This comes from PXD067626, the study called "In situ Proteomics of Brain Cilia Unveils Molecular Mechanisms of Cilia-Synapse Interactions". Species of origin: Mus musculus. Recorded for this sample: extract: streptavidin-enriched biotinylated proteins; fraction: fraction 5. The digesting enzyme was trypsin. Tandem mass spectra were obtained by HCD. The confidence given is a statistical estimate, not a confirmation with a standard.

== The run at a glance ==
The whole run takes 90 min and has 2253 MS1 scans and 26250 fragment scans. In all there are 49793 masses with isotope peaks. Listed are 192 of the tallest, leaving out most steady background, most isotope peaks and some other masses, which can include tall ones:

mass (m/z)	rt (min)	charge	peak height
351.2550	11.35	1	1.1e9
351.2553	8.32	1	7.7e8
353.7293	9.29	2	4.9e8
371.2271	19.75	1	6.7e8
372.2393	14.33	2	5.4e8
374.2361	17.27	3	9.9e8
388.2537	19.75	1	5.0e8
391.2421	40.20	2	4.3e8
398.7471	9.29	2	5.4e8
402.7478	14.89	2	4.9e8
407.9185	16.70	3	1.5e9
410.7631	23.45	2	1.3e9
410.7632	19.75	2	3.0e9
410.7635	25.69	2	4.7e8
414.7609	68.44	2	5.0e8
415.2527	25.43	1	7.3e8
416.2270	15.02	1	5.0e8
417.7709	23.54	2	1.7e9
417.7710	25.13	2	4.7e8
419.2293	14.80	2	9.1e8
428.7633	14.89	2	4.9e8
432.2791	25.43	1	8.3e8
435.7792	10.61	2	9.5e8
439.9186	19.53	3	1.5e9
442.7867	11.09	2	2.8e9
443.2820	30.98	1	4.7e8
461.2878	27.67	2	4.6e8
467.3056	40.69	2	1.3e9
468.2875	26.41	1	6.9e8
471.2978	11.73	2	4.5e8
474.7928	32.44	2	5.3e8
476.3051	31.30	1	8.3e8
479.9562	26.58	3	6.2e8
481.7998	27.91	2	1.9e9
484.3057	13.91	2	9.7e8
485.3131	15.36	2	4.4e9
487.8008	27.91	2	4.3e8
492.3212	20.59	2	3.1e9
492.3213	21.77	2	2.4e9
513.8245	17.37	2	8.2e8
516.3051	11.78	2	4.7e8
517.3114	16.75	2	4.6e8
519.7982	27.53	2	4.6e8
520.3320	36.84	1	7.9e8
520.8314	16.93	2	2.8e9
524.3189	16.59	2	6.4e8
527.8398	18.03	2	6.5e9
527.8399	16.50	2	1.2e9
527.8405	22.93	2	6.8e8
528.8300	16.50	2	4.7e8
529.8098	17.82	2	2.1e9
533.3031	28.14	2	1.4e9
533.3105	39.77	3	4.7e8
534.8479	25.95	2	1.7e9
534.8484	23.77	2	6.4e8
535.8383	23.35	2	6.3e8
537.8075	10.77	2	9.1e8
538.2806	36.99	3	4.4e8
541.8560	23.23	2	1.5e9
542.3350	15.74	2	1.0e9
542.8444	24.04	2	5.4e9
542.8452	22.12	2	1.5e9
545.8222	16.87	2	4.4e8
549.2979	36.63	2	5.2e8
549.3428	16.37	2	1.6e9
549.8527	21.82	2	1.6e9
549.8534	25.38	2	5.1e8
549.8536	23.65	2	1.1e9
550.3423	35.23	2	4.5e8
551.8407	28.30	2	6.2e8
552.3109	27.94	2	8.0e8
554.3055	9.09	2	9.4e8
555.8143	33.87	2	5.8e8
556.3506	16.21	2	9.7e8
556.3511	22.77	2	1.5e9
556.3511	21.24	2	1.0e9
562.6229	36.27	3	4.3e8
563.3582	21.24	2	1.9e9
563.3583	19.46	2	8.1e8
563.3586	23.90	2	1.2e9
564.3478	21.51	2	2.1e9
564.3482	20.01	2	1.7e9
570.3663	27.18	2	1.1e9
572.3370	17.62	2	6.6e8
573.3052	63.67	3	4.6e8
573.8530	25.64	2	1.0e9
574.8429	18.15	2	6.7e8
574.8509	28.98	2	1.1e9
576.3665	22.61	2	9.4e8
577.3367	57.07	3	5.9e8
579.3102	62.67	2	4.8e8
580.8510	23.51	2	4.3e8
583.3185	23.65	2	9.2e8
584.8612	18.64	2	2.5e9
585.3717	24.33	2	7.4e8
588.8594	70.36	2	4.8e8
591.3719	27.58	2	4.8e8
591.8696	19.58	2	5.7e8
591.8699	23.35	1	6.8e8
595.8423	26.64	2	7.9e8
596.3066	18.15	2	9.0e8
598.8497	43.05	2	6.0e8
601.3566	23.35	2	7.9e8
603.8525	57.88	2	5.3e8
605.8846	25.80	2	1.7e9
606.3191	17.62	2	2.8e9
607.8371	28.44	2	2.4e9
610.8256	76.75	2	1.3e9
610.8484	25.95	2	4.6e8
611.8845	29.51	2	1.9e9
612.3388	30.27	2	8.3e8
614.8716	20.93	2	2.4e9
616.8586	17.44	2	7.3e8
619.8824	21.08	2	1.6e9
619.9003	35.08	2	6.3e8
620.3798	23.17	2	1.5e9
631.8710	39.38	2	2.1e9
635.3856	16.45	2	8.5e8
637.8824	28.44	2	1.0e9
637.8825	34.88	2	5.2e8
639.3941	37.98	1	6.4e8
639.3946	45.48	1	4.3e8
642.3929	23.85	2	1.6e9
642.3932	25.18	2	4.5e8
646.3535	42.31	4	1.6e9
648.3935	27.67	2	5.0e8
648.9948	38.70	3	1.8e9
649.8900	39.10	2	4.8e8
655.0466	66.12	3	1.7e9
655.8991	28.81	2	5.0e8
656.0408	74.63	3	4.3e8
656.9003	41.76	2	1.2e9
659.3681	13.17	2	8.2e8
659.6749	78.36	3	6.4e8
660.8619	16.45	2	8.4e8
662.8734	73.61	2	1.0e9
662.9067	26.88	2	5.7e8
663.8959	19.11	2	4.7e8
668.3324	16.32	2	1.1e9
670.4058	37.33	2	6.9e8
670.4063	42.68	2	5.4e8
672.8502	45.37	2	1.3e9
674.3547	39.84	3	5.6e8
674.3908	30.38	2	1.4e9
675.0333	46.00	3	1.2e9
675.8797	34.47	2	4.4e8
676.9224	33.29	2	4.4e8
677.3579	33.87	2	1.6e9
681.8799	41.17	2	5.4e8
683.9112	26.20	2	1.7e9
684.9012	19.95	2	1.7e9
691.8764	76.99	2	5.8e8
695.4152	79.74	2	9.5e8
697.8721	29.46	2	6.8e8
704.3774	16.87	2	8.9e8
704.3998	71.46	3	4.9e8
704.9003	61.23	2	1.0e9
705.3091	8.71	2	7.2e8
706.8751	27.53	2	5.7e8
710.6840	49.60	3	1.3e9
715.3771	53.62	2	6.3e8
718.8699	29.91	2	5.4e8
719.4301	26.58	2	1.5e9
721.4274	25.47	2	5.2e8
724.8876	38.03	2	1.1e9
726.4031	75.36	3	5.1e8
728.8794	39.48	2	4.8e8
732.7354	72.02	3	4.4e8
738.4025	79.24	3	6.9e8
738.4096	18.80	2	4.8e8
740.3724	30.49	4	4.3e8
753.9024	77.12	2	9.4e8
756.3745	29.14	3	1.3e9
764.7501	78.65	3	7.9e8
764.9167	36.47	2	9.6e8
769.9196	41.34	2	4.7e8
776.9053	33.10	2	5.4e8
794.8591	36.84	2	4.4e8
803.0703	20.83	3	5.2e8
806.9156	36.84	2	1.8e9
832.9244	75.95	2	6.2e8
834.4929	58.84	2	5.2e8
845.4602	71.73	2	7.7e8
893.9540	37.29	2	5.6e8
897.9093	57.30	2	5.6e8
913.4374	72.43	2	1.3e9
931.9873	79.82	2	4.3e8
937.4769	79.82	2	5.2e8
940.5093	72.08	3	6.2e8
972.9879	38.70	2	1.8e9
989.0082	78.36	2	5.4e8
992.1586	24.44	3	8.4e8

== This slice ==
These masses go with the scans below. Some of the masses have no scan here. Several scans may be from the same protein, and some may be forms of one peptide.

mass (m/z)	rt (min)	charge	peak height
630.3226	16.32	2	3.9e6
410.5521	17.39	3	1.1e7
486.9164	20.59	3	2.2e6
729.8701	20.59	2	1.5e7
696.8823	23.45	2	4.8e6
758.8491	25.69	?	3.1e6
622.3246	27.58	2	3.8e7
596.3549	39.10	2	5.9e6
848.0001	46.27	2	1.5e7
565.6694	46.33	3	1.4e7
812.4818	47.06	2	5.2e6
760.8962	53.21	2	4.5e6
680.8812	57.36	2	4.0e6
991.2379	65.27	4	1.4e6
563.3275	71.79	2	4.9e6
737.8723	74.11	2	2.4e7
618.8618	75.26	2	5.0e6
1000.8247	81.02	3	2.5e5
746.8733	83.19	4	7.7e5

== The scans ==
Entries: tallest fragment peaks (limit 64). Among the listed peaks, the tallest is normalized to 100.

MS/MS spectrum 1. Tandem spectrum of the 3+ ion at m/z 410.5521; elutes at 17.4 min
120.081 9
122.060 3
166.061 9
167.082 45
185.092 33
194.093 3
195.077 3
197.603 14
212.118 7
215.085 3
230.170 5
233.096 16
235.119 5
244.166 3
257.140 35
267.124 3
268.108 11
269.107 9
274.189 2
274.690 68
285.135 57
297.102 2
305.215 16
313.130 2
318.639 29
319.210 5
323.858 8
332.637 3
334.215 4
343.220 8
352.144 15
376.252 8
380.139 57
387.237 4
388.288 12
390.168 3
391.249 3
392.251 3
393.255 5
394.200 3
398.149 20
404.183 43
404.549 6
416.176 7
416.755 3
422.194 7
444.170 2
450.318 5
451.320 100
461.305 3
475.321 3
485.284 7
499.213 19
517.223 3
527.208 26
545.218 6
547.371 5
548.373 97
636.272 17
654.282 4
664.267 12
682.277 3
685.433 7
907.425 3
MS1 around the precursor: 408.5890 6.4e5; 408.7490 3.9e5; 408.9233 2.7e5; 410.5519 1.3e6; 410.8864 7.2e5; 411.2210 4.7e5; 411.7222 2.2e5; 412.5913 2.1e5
Best candidate: EMHFHPK[TMTpro] [almost certain, 98%]
Fragment assignments: {"451.320": "y1", "548.373": "y2", "274.690": "y2^2+", "685.433": "y3", "343.220": "y3^2+", "416.755": "y4^2+", "485.284": "y5^2+", "323.858": "y5^3+", "398.149": "b3", "545.218": "b4", "682.277": "b5", "390.168": "b6^2+", "380.139": "b3-H2O", "527.208": "b4-H2O", "664.267": "b5-H2O", "332.637": "b5-H2O^2+", "233.096": "a2", "517.223": "a4", "654.282": "a5", "404.549": "p-H2O^3+", "235.119": "int. HP", "257.140": "int. HF-CO", "269.107": "int. MH", "285.135": "int. HF", "416.176": "int. MHF", "422.194": "int. HFH", "120.081": "imm F", "305.215": "intact tag"}

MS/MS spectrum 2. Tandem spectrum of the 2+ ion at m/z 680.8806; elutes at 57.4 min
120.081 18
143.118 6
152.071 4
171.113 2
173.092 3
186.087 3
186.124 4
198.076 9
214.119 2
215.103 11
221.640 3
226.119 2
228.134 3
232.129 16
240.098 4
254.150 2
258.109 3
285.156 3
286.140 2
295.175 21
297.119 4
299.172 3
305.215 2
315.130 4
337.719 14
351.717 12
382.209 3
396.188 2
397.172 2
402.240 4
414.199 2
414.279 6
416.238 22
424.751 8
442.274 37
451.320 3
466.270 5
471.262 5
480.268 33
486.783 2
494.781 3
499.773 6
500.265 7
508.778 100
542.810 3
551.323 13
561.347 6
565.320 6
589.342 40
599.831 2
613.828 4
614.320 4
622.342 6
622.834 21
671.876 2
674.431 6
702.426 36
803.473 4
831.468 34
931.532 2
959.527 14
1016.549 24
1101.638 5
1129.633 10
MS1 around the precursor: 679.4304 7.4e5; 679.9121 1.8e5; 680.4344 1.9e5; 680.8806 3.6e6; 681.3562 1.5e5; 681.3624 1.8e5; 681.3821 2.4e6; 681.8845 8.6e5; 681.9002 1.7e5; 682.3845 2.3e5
Best candidate: [TMTpro]-HFIEQGINV [almost certain, 99%]
Fragment assignments: {"232.129": "y2", "442.274": "b1", "589.342": "b2", "702.426": "b3", "831.468": "b4", "416.238": "b4^2+", "959.527": "b5", "480.268": "b5^2+", "1016.549": "b6", "508.778": "b6^2+", "1129.633": "b7", "565.320": "b7^2+", "622.342": "b8^2+", "214.119": "y2-H2O", "215.103": "y2-NH3", "471.262": "b5-H2O^2+", "499.773": "b6-H2O^2+", "500.265": "b6-NH3^2+", "613.828": "b8-NH3^2+", "414.279": "a1", "561.347": "a2", "674.431": "a3", "803.473": "a4", "931.532": "a5", "1101.638": "a7", "671.876": "p-H2O^2+", "143.118": "int. GI-CO", "171.113": "int. GI", "186.087": "int. QG", "228.134": "int. IN", "240.098": "int. EQ-H2O", "258.109": "int. EQ", "285.156": "int. GIN", "297.119": "int. EQG-H2O", "299.172": "int. QGI", "315.130": "int. EQG", "120.081": "imm F", "305.215": "intact tag"}

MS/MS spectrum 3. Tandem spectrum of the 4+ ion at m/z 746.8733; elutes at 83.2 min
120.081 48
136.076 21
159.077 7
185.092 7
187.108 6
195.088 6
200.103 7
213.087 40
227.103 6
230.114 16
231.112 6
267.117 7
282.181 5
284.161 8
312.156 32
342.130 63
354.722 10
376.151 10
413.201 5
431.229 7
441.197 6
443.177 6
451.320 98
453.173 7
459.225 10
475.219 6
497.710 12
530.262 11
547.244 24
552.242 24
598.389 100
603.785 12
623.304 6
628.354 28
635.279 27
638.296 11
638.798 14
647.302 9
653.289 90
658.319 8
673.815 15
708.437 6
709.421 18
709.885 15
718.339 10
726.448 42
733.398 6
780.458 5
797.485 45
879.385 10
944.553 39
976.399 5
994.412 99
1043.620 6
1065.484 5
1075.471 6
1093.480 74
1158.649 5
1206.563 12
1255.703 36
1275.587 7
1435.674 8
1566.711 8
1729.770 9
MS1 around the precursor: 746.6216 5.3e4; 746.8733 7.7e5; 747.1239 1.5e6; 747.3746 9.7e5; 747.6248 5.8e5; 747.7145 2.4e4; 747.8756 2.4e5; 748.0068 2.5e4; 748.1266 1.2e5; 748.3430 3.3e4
Best candidate: HGEEVTPEDVLSAAMYPDVFAQFK[TMTpro] [almost certain, 99%]
Fragment assignments: {"451.320": "y1", "598.389": "y2", "726.448": "y3", "797.485": "y4", "944.553": "y5", "1043.620": "y6", "1158.649": "y7", "1255.703": "y8", "628.354": "y8^2+", "709.885": "y9^2+", "195.088": "b2", "453.173": "b4", "552.242": "b5", "653.289": "b6", "879.385": "b8", "994.412": "b9", "497.710": "b9^2+", "1093.480": "b10", "547.244": "b10^2+", "1206.563": "b11", "603.785": "b11^2+", "647.302": "b12^2+", "1435.674": "b14", "718.339": "b14^2+", "1566.711": "b15", "1729.770": "b16", "708.437": "y3-H2O", "709.421": "y3-NH3", "780.458": "y4-NH3", "635.279": "b6-H2O", "976.399": "b9-H2O", "1075.471": "b10-H2O", "1275.587": "b12-H2O", "638.296": "b12-H2O^2+", "673.815": "b13-H2O^2+", "1065.484": "a10", "159.077": "int. SA", "185.092": "int. PD-CO", "200.103": "int. AQ", "213.087": "int. PD", "227.103": "int. PE", "230.114": "int. SAA", "312.156": "int. PDV", "342.130": "int. PED", "376.151": "int. YPD", "441.197": "int. PEDV", "443.177": "int. TPED", "459.225": "int. PDVF", "475.219": "int. YPDV", "530.262": "int. PDVFA", "658.319": "int. PDVFAQ", "120.081": "imm F", "136.076": "imm Y", "638.798": "b12-H2O^2+ iso1"}

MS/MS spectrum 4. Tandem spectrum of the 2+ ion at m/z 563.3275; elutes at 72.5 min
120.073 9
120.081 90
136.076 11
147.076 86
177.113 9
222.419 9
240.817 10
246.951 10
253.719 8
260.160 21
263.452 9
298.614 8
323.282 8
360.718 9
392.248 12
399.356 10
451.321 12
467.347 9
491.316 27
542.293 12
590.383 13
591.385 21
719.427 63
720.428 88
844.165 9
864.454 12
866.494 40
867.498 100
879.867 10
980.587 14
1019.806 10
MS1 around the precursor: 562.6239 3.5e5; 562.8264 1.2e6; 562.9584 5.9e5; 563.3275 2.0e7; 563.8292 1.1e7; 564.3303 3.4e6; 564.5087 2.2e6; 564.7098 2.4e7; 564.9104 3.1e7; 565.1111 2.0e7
Best candidate: [TMTpro]-SVVEFLQ [almost certain, 99%]
Fragment assignments: {"147.076": "y1", "260.160": "y2", "392.248": "b1", "491.316": "b2", "590.383": "b3", "719.427": "b4", "866.494": "b5", "120.081": "imm F"}

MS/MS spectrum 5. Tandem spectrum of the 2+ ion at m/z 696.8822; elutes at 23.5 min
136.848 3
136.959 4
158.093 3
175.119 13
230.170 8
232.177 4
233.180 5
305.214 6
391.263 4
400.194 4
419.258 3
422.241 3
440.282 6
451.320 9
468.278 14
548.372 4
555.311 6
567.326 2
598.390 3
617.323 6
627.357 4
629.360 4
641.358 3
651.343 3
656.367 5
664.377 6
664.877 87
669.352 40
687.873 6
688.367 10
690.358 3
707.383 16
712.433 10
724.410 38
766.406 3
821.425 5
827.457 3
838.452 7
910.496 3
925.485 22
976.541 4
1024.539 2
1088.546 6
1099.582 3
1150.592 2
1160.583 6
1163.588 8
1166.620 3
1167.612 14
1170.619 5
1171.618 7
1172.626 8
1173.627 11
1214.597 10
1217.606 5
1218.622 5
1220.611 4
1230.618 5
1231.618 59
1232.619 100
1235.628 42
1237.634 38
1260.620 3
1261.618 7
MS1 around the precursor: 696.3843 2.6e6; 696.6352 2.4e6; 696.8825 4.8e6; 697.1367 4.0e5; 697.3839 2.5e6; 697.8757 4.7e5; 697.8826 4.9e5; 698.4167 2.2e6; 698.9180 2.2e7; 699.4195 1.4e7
Best candidate: [TMTpro]-YSNPPLNGAR [almost certain, 99%]
Fragment assignments: {"175.119": "y1", "627.357": "y6", "724.410": "y7", "838.452": "y8", "925.485": "y9", "468.278": "b1", "555.311": "b2", "669.352": "b3", "766.406": "b4", "976.541": "b6", "158.093": "y1-NH3", "400.194": "y4-NH3", "707.383": "y7-NH3", "821.425": "y8-NH3", "651.343": "b3-H2O", "440.282": "a1", "641.358": "a3", "687.873": "p-H2O^2+", "688.367": "p-NH3^2+", "422.241": "int. NPPL", "305.214": "intact tag"}

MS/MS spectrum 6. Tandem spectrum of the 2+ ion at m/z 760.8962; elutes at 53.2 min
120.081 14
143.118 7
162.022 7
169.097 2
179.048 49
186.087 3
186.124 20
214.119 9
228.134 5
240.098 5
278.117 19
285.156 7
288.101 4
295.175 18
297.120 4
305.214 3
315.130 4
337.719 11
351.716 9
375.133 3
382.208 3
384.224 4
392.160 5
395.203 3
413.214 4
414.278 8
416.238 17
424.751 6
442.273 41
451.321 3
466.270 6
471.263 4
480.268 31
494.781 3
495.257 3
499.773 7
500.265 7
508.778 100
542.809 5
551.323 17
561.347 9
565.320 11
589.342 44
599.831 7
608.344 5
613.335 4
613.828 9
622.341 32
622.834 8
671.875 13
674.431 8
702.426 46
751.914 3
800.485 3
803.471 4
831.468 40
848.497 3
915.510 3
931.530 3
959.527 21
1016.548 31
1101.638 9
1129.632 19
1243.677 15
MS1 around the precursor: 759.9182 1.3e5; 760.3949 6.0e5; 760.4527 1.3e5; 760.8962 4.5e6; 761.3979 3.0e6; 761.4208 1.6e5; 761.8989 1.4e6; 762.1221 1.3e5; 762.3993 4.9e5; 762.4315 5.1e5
Against scan 2, the neutral mass is about 160.03 Da heavier. The peaks in common include that scan's b4, b5, b5^2+, b6, b6^2+, b7, b7^2+ and b8^2+. Shifted by that mass: scan 2's y2 to 392.160 (y3 here).
Best candidate: [TMTpro]-HFIEQGINVC[Carbamidomethyl] [almost certain, 99%]
Fragment assignments: {"179.048": "y1", "278.117": "y2", "392.160": "y3", "442.273": "b1", "589.342": "b2", "702.426": "b3", "831.468": "b4", "959.527": "b5", "480.268": "b5^2+", "1016.548": "b6", "508.778": "b6^2+", "1129.632": "b7", "565.320": "b7^2+", "1243.677": "b8", "622.341": "b8^2+", "671.875": "b9^2+", "375.133": "y3-NH3", "471.263": "b5-H2O^2+", "499.773": "b6-H2O^2+", "500.265": "b6-NH3^2+", "613.335": "b8-H2O^2+", "613.828": "b8-NH3^2+", "414.278": "a1", "561.347": "a2", "674.431": "a3", "803.471": "a4", "931.530": "a5", "1101.638": "a7", "186.087": "int. QG", "186.124": "int. NV-CO", "214.119": "int. NV", "228.134": "int. IN", "285.156": "int. GIN", "297.120": "int. EQG-H2O", "315.130": "int. EQG", "384.224": "int. GINV", "413.214": "int. QGIN", "120.081": "imm F", "305.214": "intact tag"}

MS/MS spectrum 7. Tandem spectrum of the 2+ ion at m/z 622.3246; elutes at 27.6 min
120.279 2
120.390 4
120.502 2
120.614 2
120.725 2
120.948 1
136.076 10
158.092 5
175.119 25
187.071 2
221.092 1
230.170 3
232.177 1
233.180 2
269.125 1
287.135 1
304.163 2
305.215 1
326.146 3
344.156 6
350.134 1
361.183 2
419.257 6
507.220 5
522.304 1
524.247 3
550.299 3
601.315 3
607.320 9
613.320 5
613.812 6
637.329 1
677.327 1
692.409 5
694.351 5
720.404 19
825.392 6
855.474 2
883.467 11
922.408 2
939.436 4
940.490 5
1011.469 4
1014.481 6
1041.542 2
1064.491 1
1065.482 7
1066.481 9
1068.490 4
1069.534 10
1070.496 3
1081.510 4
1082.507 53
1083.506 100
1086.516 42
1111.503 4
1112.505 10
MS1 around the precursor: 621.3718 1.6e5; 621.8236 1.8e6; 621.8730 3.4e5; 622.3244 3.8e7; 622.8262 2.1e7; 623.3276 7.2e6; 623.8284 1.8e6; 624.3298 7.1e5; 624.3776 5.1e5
Best candidate: [TMTpro]-NMGLYGER [almost certain, 99%]
Fragment assignments: {"175.119": "y1", "304.163": "y2", "361.183": "y3", "524.247": "y4", "637.329": "y5", "694.351": "y6", "825.392": "y7", "419.257": "b1", "550.299": "b2", "607.320": "b3", "720.404": "b4", "883.467": "b5", "940.490": "b6", "1069.534": "b7", "158.092": "y1-NH3", "287.135": "y2-NH3", "344.156": "y3-NH3", "507.220": "y4-NH3", "677.327": "y6-NH3", "522.304": "a2", "692.409": "a4", "855.474": "a5", "1041.542": "a7", "613.320": "p-H2O^2+", "613.812": "p-NH3^2+", "350.134": "int. YGE", "136.076": "imm Y", "305.215": "intact tag"}

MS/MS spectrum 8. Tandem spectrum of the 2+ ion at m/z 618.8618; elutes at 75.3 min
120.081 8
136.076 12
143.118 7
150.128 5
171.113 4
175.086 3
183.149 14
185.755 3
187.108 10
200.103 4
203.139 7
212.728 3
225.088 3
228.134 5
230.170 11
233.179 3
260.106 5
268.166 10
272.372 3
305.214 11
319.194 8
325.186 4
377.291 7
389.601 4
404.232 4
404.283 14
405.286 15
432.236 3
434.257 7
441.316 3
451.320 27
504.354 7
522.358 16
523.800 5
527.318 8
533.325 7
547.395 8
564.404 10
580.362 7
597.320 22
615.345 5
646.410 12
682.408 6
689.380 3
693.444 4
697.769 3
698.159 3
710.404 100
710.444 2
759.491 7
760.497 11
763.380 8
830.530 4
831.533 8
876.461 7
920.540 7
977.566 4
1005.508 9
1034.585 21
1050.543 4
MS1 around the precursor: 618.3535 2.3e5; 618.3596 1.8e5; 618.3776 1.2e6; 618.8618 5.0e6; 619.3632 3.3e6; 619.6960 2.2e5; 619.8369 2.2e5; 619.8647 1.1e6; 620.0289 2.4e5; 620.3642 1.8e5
Best candidate: [TMTpro]-EYLPIGGLA [almost certain, 98%]
Fragment assignments: {"203.139": "y2", "527.318": "y6", "434.257": "b1", "597.320": "b2", "710.404": "b3", "920.540": "b5", "977.566": "b6", "1034.585": "b7", "682.408": "a3", "228.134": "int. IGG", "268.166": "int. PIG", "325.186": "int. PIGG", "136.076": "imm Y", "305.214": "intact tag"}

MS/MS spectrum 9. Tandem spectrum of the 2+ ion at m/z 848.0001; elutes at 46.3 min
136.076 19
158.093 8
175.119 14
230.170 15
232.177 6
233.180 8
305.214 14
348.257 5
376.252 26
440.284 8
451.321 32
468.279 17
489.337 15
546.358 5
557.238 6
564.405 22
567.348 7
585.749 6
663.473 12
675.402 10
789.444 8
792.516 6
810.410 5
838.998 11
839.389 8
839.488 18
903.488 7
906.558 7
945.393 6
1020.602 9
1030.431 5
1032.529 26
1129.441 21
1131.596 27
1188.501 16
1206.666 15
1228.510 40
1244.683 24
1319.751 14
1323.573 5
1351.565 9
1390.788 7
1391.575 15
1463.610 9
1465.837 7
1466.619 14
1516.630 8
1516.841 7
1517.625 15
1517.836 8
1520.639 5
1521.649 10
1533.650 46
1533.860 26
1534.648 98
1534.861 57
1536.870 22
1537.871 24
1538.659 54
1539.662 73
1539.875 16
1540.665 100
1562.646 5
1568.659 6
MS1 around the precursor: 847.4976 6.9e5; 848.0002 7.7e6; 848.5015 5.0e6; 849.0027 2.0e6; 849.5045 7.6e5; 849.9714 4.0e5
Best candidate: [TMTpro]-ALGENNEVLK[TMTpro] [almost certain, 99%]
Fragment assignments: {"451.321": "y1", "564.405": "y2", "663.473": "y3", "792.516": "y4", "906.558": "y5", "1020.602": "y6", "1206.666": "y8", "1319.751": "y9", "376.252": "b1", "489.337": "b2", "546.358": "b3", "675.402": "b4", "789.444": "b5", "903.488": "b6", "1032.529": "b7", "1131.596": "b8", "1244.683": "b9", "348.257": "a1", "838.998": "p-H2O^2+", "839.488": "p-NH3^2+", "305.214": "intact tag"}

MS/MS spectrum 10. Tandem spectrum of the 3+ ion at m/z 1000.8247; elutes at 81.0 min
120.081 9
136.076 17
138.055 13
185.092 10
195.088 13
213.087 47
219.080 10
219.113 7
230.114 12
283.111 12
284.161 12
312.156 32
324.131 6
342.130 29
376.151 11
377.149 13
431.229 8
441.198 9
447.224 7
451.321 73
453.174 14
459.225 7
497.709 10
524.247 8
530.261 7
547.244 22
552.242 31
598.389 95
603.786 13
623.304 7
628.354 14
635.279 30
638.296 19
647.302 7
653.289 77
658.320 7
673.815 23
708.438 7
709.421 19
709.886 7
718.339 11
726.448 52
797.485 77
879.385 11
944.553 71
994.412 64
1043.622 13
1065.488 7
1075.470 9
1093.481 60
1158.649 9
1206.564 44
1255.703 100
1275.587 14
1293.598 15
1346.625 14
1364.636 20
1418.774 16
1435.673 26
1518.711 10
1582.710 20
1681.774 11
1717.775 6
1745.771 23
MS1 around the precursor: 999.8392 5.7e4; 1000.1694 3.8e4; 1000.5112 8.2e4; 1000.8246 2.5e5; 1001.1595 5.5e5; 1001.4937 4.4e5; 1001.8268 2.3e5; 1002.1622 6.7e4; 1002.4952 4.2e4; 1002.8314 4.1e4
Relative to scan 3, this peptide measures about 15.99 Da heavier. The peaks in common include scan 3's y3, y4, y5, y6, y7, y8, y8^2+ and y9^2+. Moved by the same mass: that scan's b15 to 1582.710, b16 to 1745.771.
Best candidate: HGEEVTPEDVLSAAM[Oxidation]YPDVFAQFK[TMTpro] [almost certain, 99%]
Fragment assignments: {"451.321": "y1", "598.389": "y2", "726.448": "y3", "797.485": "y4", "944.553": "y5", "1043.622": "y6", "1158.649": "y7", "1255.703": "y8", "628.354": "y8^2+", "1418.774": "y9", "709.886": "y9^2+", "195.088": "b2", "324.131": "b3", "453.174": "b4", "552.242": "b5", "653.289": "b6", "879.385": "b8", "994.412": "b9", "497.709": "b9^2+", "1093.481": "b10", "547.244": "b10^2+", "1206.564": "b11", "603.786": "b11^2+", "1293.598": "b12", "647.302": "b12^2+", "1364.636": "b13", "1435.673": "b14", "718.339": "b14^2+", "1582.710": "b15", "1745.771": "b16", "1275.587": "b23^2+", "708.438": "y3-H2O", "709.421": "y3-NH3", "635.279": "b6-H2O", "1075.470": "b10-H2O", "638.296": "b12-H2O^2+", "1346.625": "b13-H2O", "673.815": "b13-H2O^2+", "1518.711": "b15-CH4SO", "1681.774": "b16-CH4SO", "524.247": "a5", "1065.488": "a10", "1717.775": "a16", "185.092": "int. PD-CO", "213.087": "int. PD", "219.080": "int. AM[Oxidation]", "219.113": "int. FA", "230.114": "int. SAA", "312.156": "int. PDV", "342.130": "int. PED", "376.151": "int. YPD", "377.149": "int. SAAM[Oxidation]", "441.198": "int. PEDV", "459.225": "int. PDVF", "530.261": "int. PDVFA", "658.320": "int. PDVFAQ", "120.081": "imm F", "136.076": "imm Y"}

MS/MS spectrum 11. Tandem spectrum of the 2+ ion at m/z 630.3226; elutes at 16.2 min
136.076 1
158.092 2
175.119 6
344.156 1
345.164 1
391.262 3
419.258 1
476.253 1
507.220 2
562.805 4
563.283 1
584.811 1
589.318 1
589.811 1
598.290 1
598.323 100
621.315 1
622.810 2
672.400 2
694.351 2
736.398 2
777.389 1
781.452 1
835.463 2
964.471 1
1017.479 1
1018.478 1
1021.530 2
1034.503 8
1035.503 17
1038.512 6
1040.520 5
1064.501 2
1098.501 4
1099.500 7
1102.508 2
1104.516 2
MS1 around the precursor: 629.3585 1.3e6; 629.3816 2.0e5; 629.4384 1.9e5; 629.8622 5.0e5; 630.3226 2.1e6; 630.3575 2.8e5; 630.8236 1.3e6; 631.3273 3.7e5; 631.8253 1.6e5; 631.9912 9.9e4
Compared with scan 7, the neutral mass is about 16.00 Da heavier. Shared peaks include scan 7's b1, y1 and y6. Moved by the same mass: scan 7's b4 to 736.398.
Best candidate: [TMTpro]-NM[Oxidation]GLYGER [highly likely, 90%]
Fragment assignments: {"175.119": "y1", "694.351": "y6", "419.258": "b1", "736.398": "b4", "158.092": "y1-NH3", "344.156": "y3-NH3", "507.220": "y4-NH3", "777.389": "y7-CH4SO", "672.400": "b4-CH4SO", "835.463": "b5-CH4SO", "1021.530": "b7-CH4SO", "391.262": "a1", "598.323": "p-CH4SO^2+", "621.315": "p-H2O^2+", "136.076": "imm Y"}

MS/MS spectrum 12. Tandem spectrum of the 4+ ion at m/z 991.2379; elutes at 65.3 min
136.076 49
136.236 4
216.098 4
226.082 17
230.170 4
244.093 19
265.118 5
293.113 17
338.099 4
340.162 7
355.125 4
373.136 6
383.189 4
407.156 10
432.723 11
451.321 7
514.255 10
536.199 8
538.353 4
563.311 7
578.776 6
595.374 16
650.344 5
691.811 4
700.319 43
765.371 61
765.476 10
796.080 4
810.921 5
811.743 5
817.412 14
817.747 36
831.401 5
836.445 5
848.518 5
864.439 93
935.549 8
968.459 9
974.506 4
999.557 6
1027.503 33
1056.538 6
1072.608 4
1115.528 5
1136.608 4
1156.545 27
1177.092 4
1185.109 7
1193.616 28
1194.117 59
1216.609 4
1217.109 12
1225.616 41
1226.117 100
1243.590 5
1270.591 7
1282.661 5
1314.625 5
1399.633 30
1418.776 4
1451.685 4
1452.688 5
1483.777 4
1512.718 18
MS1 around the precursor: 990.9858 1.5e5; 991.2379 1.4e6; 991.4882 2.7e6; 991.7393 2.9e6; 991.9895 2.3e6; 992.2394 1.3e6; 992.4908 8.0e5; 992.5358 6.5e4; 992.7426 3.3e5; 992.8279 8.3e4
Best candidate: [TMTpro]-SGNSDVYENEIPGGQYTNLHFQAHSM[Oxidation]GLGSK[TMTpro] [almost certain, 99%]
Fragment assignments: {"451.321": "y1", "538.353": "y2", "595.374": "y3", "765.476": "y5", "999.557": "y7", "1136.608": "y8", "974.506": "y15^2+", "1177.092": "y19^2+", "1225.616": "y20^2+", "817.412": "y20^3+", "563.311": "b3", "650.344": "b4", "765.371": "b5", "864.439": "b6", "1027.503": "b7", "1156.545": "b8", "1270.591": "b9", "1399.633": "b10", "1512.718": "b11", "848.518": "y6-CH4SO", "935.549": "y7-CH4SO", "1072.608": "y8-CH4SO", "1418.776": "y11-CH4SO", "1193.616": "y20-CH4SO^2+", "1216.609": "y20-H2O^2+", "1217.109": "y20-NH3^2+", "836.445": "a6", "216.098": "int. TN", "226.082": "int. EN-H2O", "244.093": "int. EN", "265.118": "int. YT", "293.113": "int. YE", "340.162": "int. PGGQ", "355.125": "int. ENE-H2O", "373.136": "int. ENE", "407.156": "int. YEN", "536.199": "int. YENE", "136.076": "imm Y", "817.747": "y20^3+ iso1", "1194.117": "y20-CH4SO^2+ iso1", "1226.117": "y20^2+ iso1"}

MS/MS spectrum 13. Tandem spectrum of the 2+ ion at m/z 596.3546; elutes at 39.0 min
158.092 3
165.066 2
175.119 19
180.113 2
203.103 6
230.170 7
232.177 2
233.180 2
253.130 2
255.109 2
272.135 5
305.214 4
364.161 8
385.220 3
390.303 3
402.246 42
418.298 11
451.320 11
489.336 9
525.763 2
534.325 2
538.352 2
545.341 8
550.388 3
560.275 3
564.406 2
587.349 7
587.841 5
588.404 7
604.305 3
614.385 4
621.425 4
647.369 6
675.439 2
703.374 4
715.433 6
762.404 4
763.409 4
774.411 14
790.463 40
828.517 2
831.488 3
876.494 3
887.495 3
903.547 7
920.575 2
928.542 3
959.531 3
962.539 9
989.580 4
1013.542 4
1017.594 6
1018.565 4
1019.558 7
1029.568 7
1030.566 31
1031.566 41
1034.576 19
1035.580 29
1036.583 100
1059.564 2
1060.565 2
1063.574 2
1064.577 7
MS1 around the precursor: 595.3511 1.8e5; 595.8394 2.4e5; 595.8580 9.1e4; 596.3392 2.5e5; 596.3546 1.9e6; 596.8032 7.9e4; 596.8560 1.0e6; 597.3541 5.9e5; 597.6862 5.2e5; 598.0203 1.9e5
Best candidate: [TMTpro]-LAVSDLNR [almost certain, 99%]
Fragment assignments: {"175.119": "y1", "402.246": "y3", "604.305": "y5", "703.374": "y6", "774.411": "y7", "418.298": "b1", "489.336": "b2", "588.404": "b3", "675.439": "b4", "790.463": "b5", "903.547": "b6", "1017.594": "b7", "158.092": "y1-NH3", "272.135": "y2-NH3", "385.220": "y3-NH3", "390.303": "a1", "587.349": "p-H2O^2+", "587.841": "p-NH3^2+", "305.214": "intact tag"}

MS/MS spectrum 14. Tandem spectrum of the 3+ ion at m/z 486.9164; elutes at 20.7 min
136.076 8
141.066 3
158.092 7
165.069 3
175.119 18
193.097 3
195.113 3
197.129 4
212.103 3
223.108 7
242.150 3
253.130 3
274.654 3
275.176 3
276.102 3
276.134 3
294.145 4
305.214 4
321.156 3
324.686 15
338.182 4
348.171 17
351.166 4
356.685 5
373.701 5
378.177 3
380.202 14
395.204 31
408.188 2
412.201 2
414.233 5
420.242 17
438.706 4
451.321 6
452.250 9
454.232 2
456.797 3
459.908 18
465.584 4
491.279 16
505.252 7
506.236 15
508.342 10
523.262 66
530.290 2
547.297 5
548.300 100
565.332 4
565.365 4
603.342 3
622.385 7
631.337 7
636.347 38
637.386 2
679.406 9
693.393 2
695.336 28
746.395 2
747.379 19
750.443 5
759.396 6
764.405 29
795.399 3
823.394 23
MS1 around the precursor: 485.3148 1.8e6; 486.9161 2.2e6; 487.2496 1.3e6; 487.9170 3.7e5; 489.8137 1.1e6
Best candidate: [TMTpro]-DAGM[Oxidation]QLQGYR [almost certain, 99%]
Fragment assignments: {"175.119": "y1", "338.182": "y2", "395.204": "y3", "523.262": "y4", "636.347": "y5", "764.405": "y6", "420.242": "b1", "491.279": "b2", "548.300": "b3", "695.336": "b4", "823.394": "b5", "158.092": "y1-NH3", "321.156": "y2-NH3", "378.177": "y3-NH3", "505.252": "y4-H2O", "506.236": "y4-NH3", "747.379": "y6-NH3", "530.290": "b3-H2O", "631.337": "b4-CH4SO", "759.396": "b5-CH4SO", "795.399": "a5", "465.584": "p-CH4SO^3+", "242.150": "int. QL", "276.102": "int. M[Oxidation]Q", "136.076": "imm Y", "305.214": "intact tag"}

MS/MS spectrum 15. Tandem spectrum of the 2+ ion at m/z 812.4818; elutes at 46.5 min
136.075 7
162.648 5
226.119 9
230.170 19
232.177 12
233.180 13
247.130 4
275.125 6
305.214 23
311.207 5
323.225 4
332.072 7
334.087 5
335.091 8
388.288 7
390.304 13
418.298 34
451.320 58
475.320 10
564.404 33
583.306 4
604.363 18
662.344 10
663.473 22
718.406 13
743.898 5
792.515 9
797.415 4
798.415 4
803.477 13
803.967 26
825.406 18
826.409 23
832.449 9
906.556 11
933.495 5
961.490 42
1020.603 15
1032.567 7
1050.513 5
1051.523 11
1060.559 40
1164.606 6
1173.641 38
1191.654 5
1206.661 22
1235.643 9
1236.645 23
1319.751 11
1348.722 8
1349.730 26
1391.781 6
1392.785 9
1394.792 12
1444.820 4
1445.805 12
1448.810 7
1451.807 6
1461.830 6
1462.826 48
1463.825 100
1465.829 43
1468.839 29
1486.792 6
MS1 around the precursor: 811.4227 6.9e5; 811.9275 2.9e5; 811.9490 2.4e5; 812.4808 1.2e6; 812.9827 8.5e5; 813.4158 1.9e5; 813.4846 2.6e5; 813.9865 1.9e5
Against scan 9, the neutral mass is about 71.04 Da lighter. Shared peaks include scan 9's y1, y2, y3, y4, y5, y6 and y8. Moved by the same mass: that scan's b2 to 418.298 (b1 here), b3 to 475.320 (b2 here), b4 to 604.363 (b3 here), b5 to 718.406 (b4 here), b6 to 832.449 (b5 here).
Best candidate: [TMTpro]-LGENNEVLK[TMTpro] [almost certain, 99%]
Fragment assignments: {"451.320": "y1", "564.404": "y2", "663.473": "y3", "792.515": "y4", "906.556": "y5", "1020.603": "y6", "1206.661": "y8", "418.298": "b1", "475.320": "b2", "604.363": "b3", "718.406": "b4", "832.449": "b5", "961.490": "b6", "1060.559": "b7", "1173.641": "b8", "390.304": "a1", "933.495": "a6", "1032.567": "a7", "803.477": "p-H2O^2+", "803.967": "p-NH3^2+", "305.214": "intact tag"}

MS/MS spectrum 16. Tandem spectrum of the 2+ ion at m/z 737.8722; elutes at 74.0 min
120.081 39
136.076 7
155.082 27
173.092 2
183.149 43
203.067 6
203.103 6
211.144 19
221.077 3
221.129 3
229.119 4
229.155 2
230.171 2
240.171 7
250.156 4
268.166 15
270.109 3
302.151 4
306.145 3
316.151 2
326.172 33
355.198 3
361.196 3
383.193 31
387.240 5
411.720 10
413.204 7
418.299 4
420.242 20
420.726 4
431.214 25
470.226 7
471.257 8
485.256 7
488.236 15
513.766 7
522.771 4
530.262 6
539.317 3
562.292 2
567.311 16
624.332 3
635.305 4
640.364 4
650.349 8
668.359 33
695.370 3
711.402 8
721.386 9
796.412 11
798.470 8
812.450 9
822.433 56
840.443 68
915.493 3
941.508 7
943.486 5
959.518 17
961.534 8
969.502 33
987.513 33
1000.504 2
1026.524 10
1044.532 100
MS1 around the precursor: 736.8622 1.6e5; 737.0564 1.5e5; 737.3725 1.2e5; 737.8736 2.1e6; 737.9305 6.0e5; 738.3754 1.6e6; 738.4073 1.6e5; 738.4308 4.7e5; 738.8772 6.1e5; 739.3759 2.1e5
Best candidate: [TMTpro]-DFTATFGPLDS [almost certain, 99%]
Fragment assignments: {"221.077": "y2", "431.214": "y4", "488.236": "y5", "635.305": "y6", "420.242": "b1", "567.311": "b2", "668.359": "b3", "840.443": "b5", "987.513": "b6", "1044.532": "b7", "203.067": "y2-H2O", "316.151": "y3-H2O", "413.204": "y4-H2O", "470.226": "y5-H2O", "650.349": "b3-H2O", "721.386": "b4-H2O", "822.433": "b5-H2O", "969.502": "b6-H2O", "1026.524": "b7-H2O", "539.317": "a2", "640.364": "a3", "812.450": "a5", "959.518": "a6", "155.082": "int. GP", "173.092": "int. TA", "183.149": "int. PL-CO", "211.144": "int. PL", "229.119": "int. LD", "268.166": "int. GPL", "302.151": "int. FGP", "306.145": "int. TFG", "326.172": "int. PLD", "383.193": "int. GPLD", "120.081": "imm F"}

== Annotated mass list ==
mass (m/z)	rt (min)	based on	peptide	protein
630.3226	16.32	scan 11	[TMTpro]-NM[Oxidation]GLYGER	Got2
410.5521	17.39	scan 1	EMHFHPK[TMTpro]	Pc
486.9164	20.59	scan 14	[TMTpro]-DAGM[Oxidation]QLQGYR	Got2
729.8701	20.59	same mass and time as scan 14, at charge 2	[TMTpro]-DAGM[Oxidation]QLQGYR	Got2
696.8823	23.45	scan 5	[TMTpro]-YSNPPLNGAR	Got2
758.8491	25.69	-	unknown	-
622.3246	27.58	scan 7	[TMTpro]-NMGLYGER	Got2
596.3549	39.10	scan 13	[TMTpro]-LAVSDLNR	Pc
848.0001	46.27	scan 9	[TMTpro]-ALGENNEVLK[TMTpro]	Got2
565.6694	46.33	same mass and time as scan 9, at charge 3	[TMTpro]-ALGENNEVLK[TMTpro]	Got2
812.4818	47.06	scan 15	[TMTpro]-LGENNEVLK[TMTpro]	Got2
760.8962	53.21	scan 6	[TMTpro]-HFIEQGINVC[Carbamidomethyl]	Got2
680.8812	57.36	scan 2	[TMTpro]-HFIEQGINV	Got2
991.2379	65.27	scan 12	[TMTpro]-SGNSDVYENEIPGGQYTNLHFQAHSM[Oxidation]GLGSK[TMTpro]	Pc
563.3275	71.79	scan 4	[TMTpro]-SVVEFLQ	Pc
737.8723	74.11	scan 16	[TMTpro]-DFTATFGPLDS	Pc
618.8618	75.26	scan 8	[TMTpro]-EYLPIGGLA	Got2
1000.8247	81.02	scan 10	HGEEVTPEDVLSAAM[Oxidation]YPDVFAQFK[TMTpro]	Pc
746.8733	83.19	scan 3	HGEEVTPEDVLSAAMYPDVFAQFK[TMTpro]	Pc

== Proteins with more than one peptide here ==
- Scans 1, 3, 4, 10, 12, 13 and 16: 6 peptides of Pyruvate carboxylase, mitochondrial (Pc, Q05920). These scans cover residues 856-886, 943-949, 998-1032, 1063-1070 and 1097-1103 of its 1178 residues.
- Scans 2, 5, 6, 7, 8, 9, 11, 14 and 15: 8 peptides of Aspartate aminotransferase, mitochondrial (Got2, P05202). These scans cover residues 95-103, 113-122, 171-180, 263-272, 280-287 and 316-325 of its 430 residues.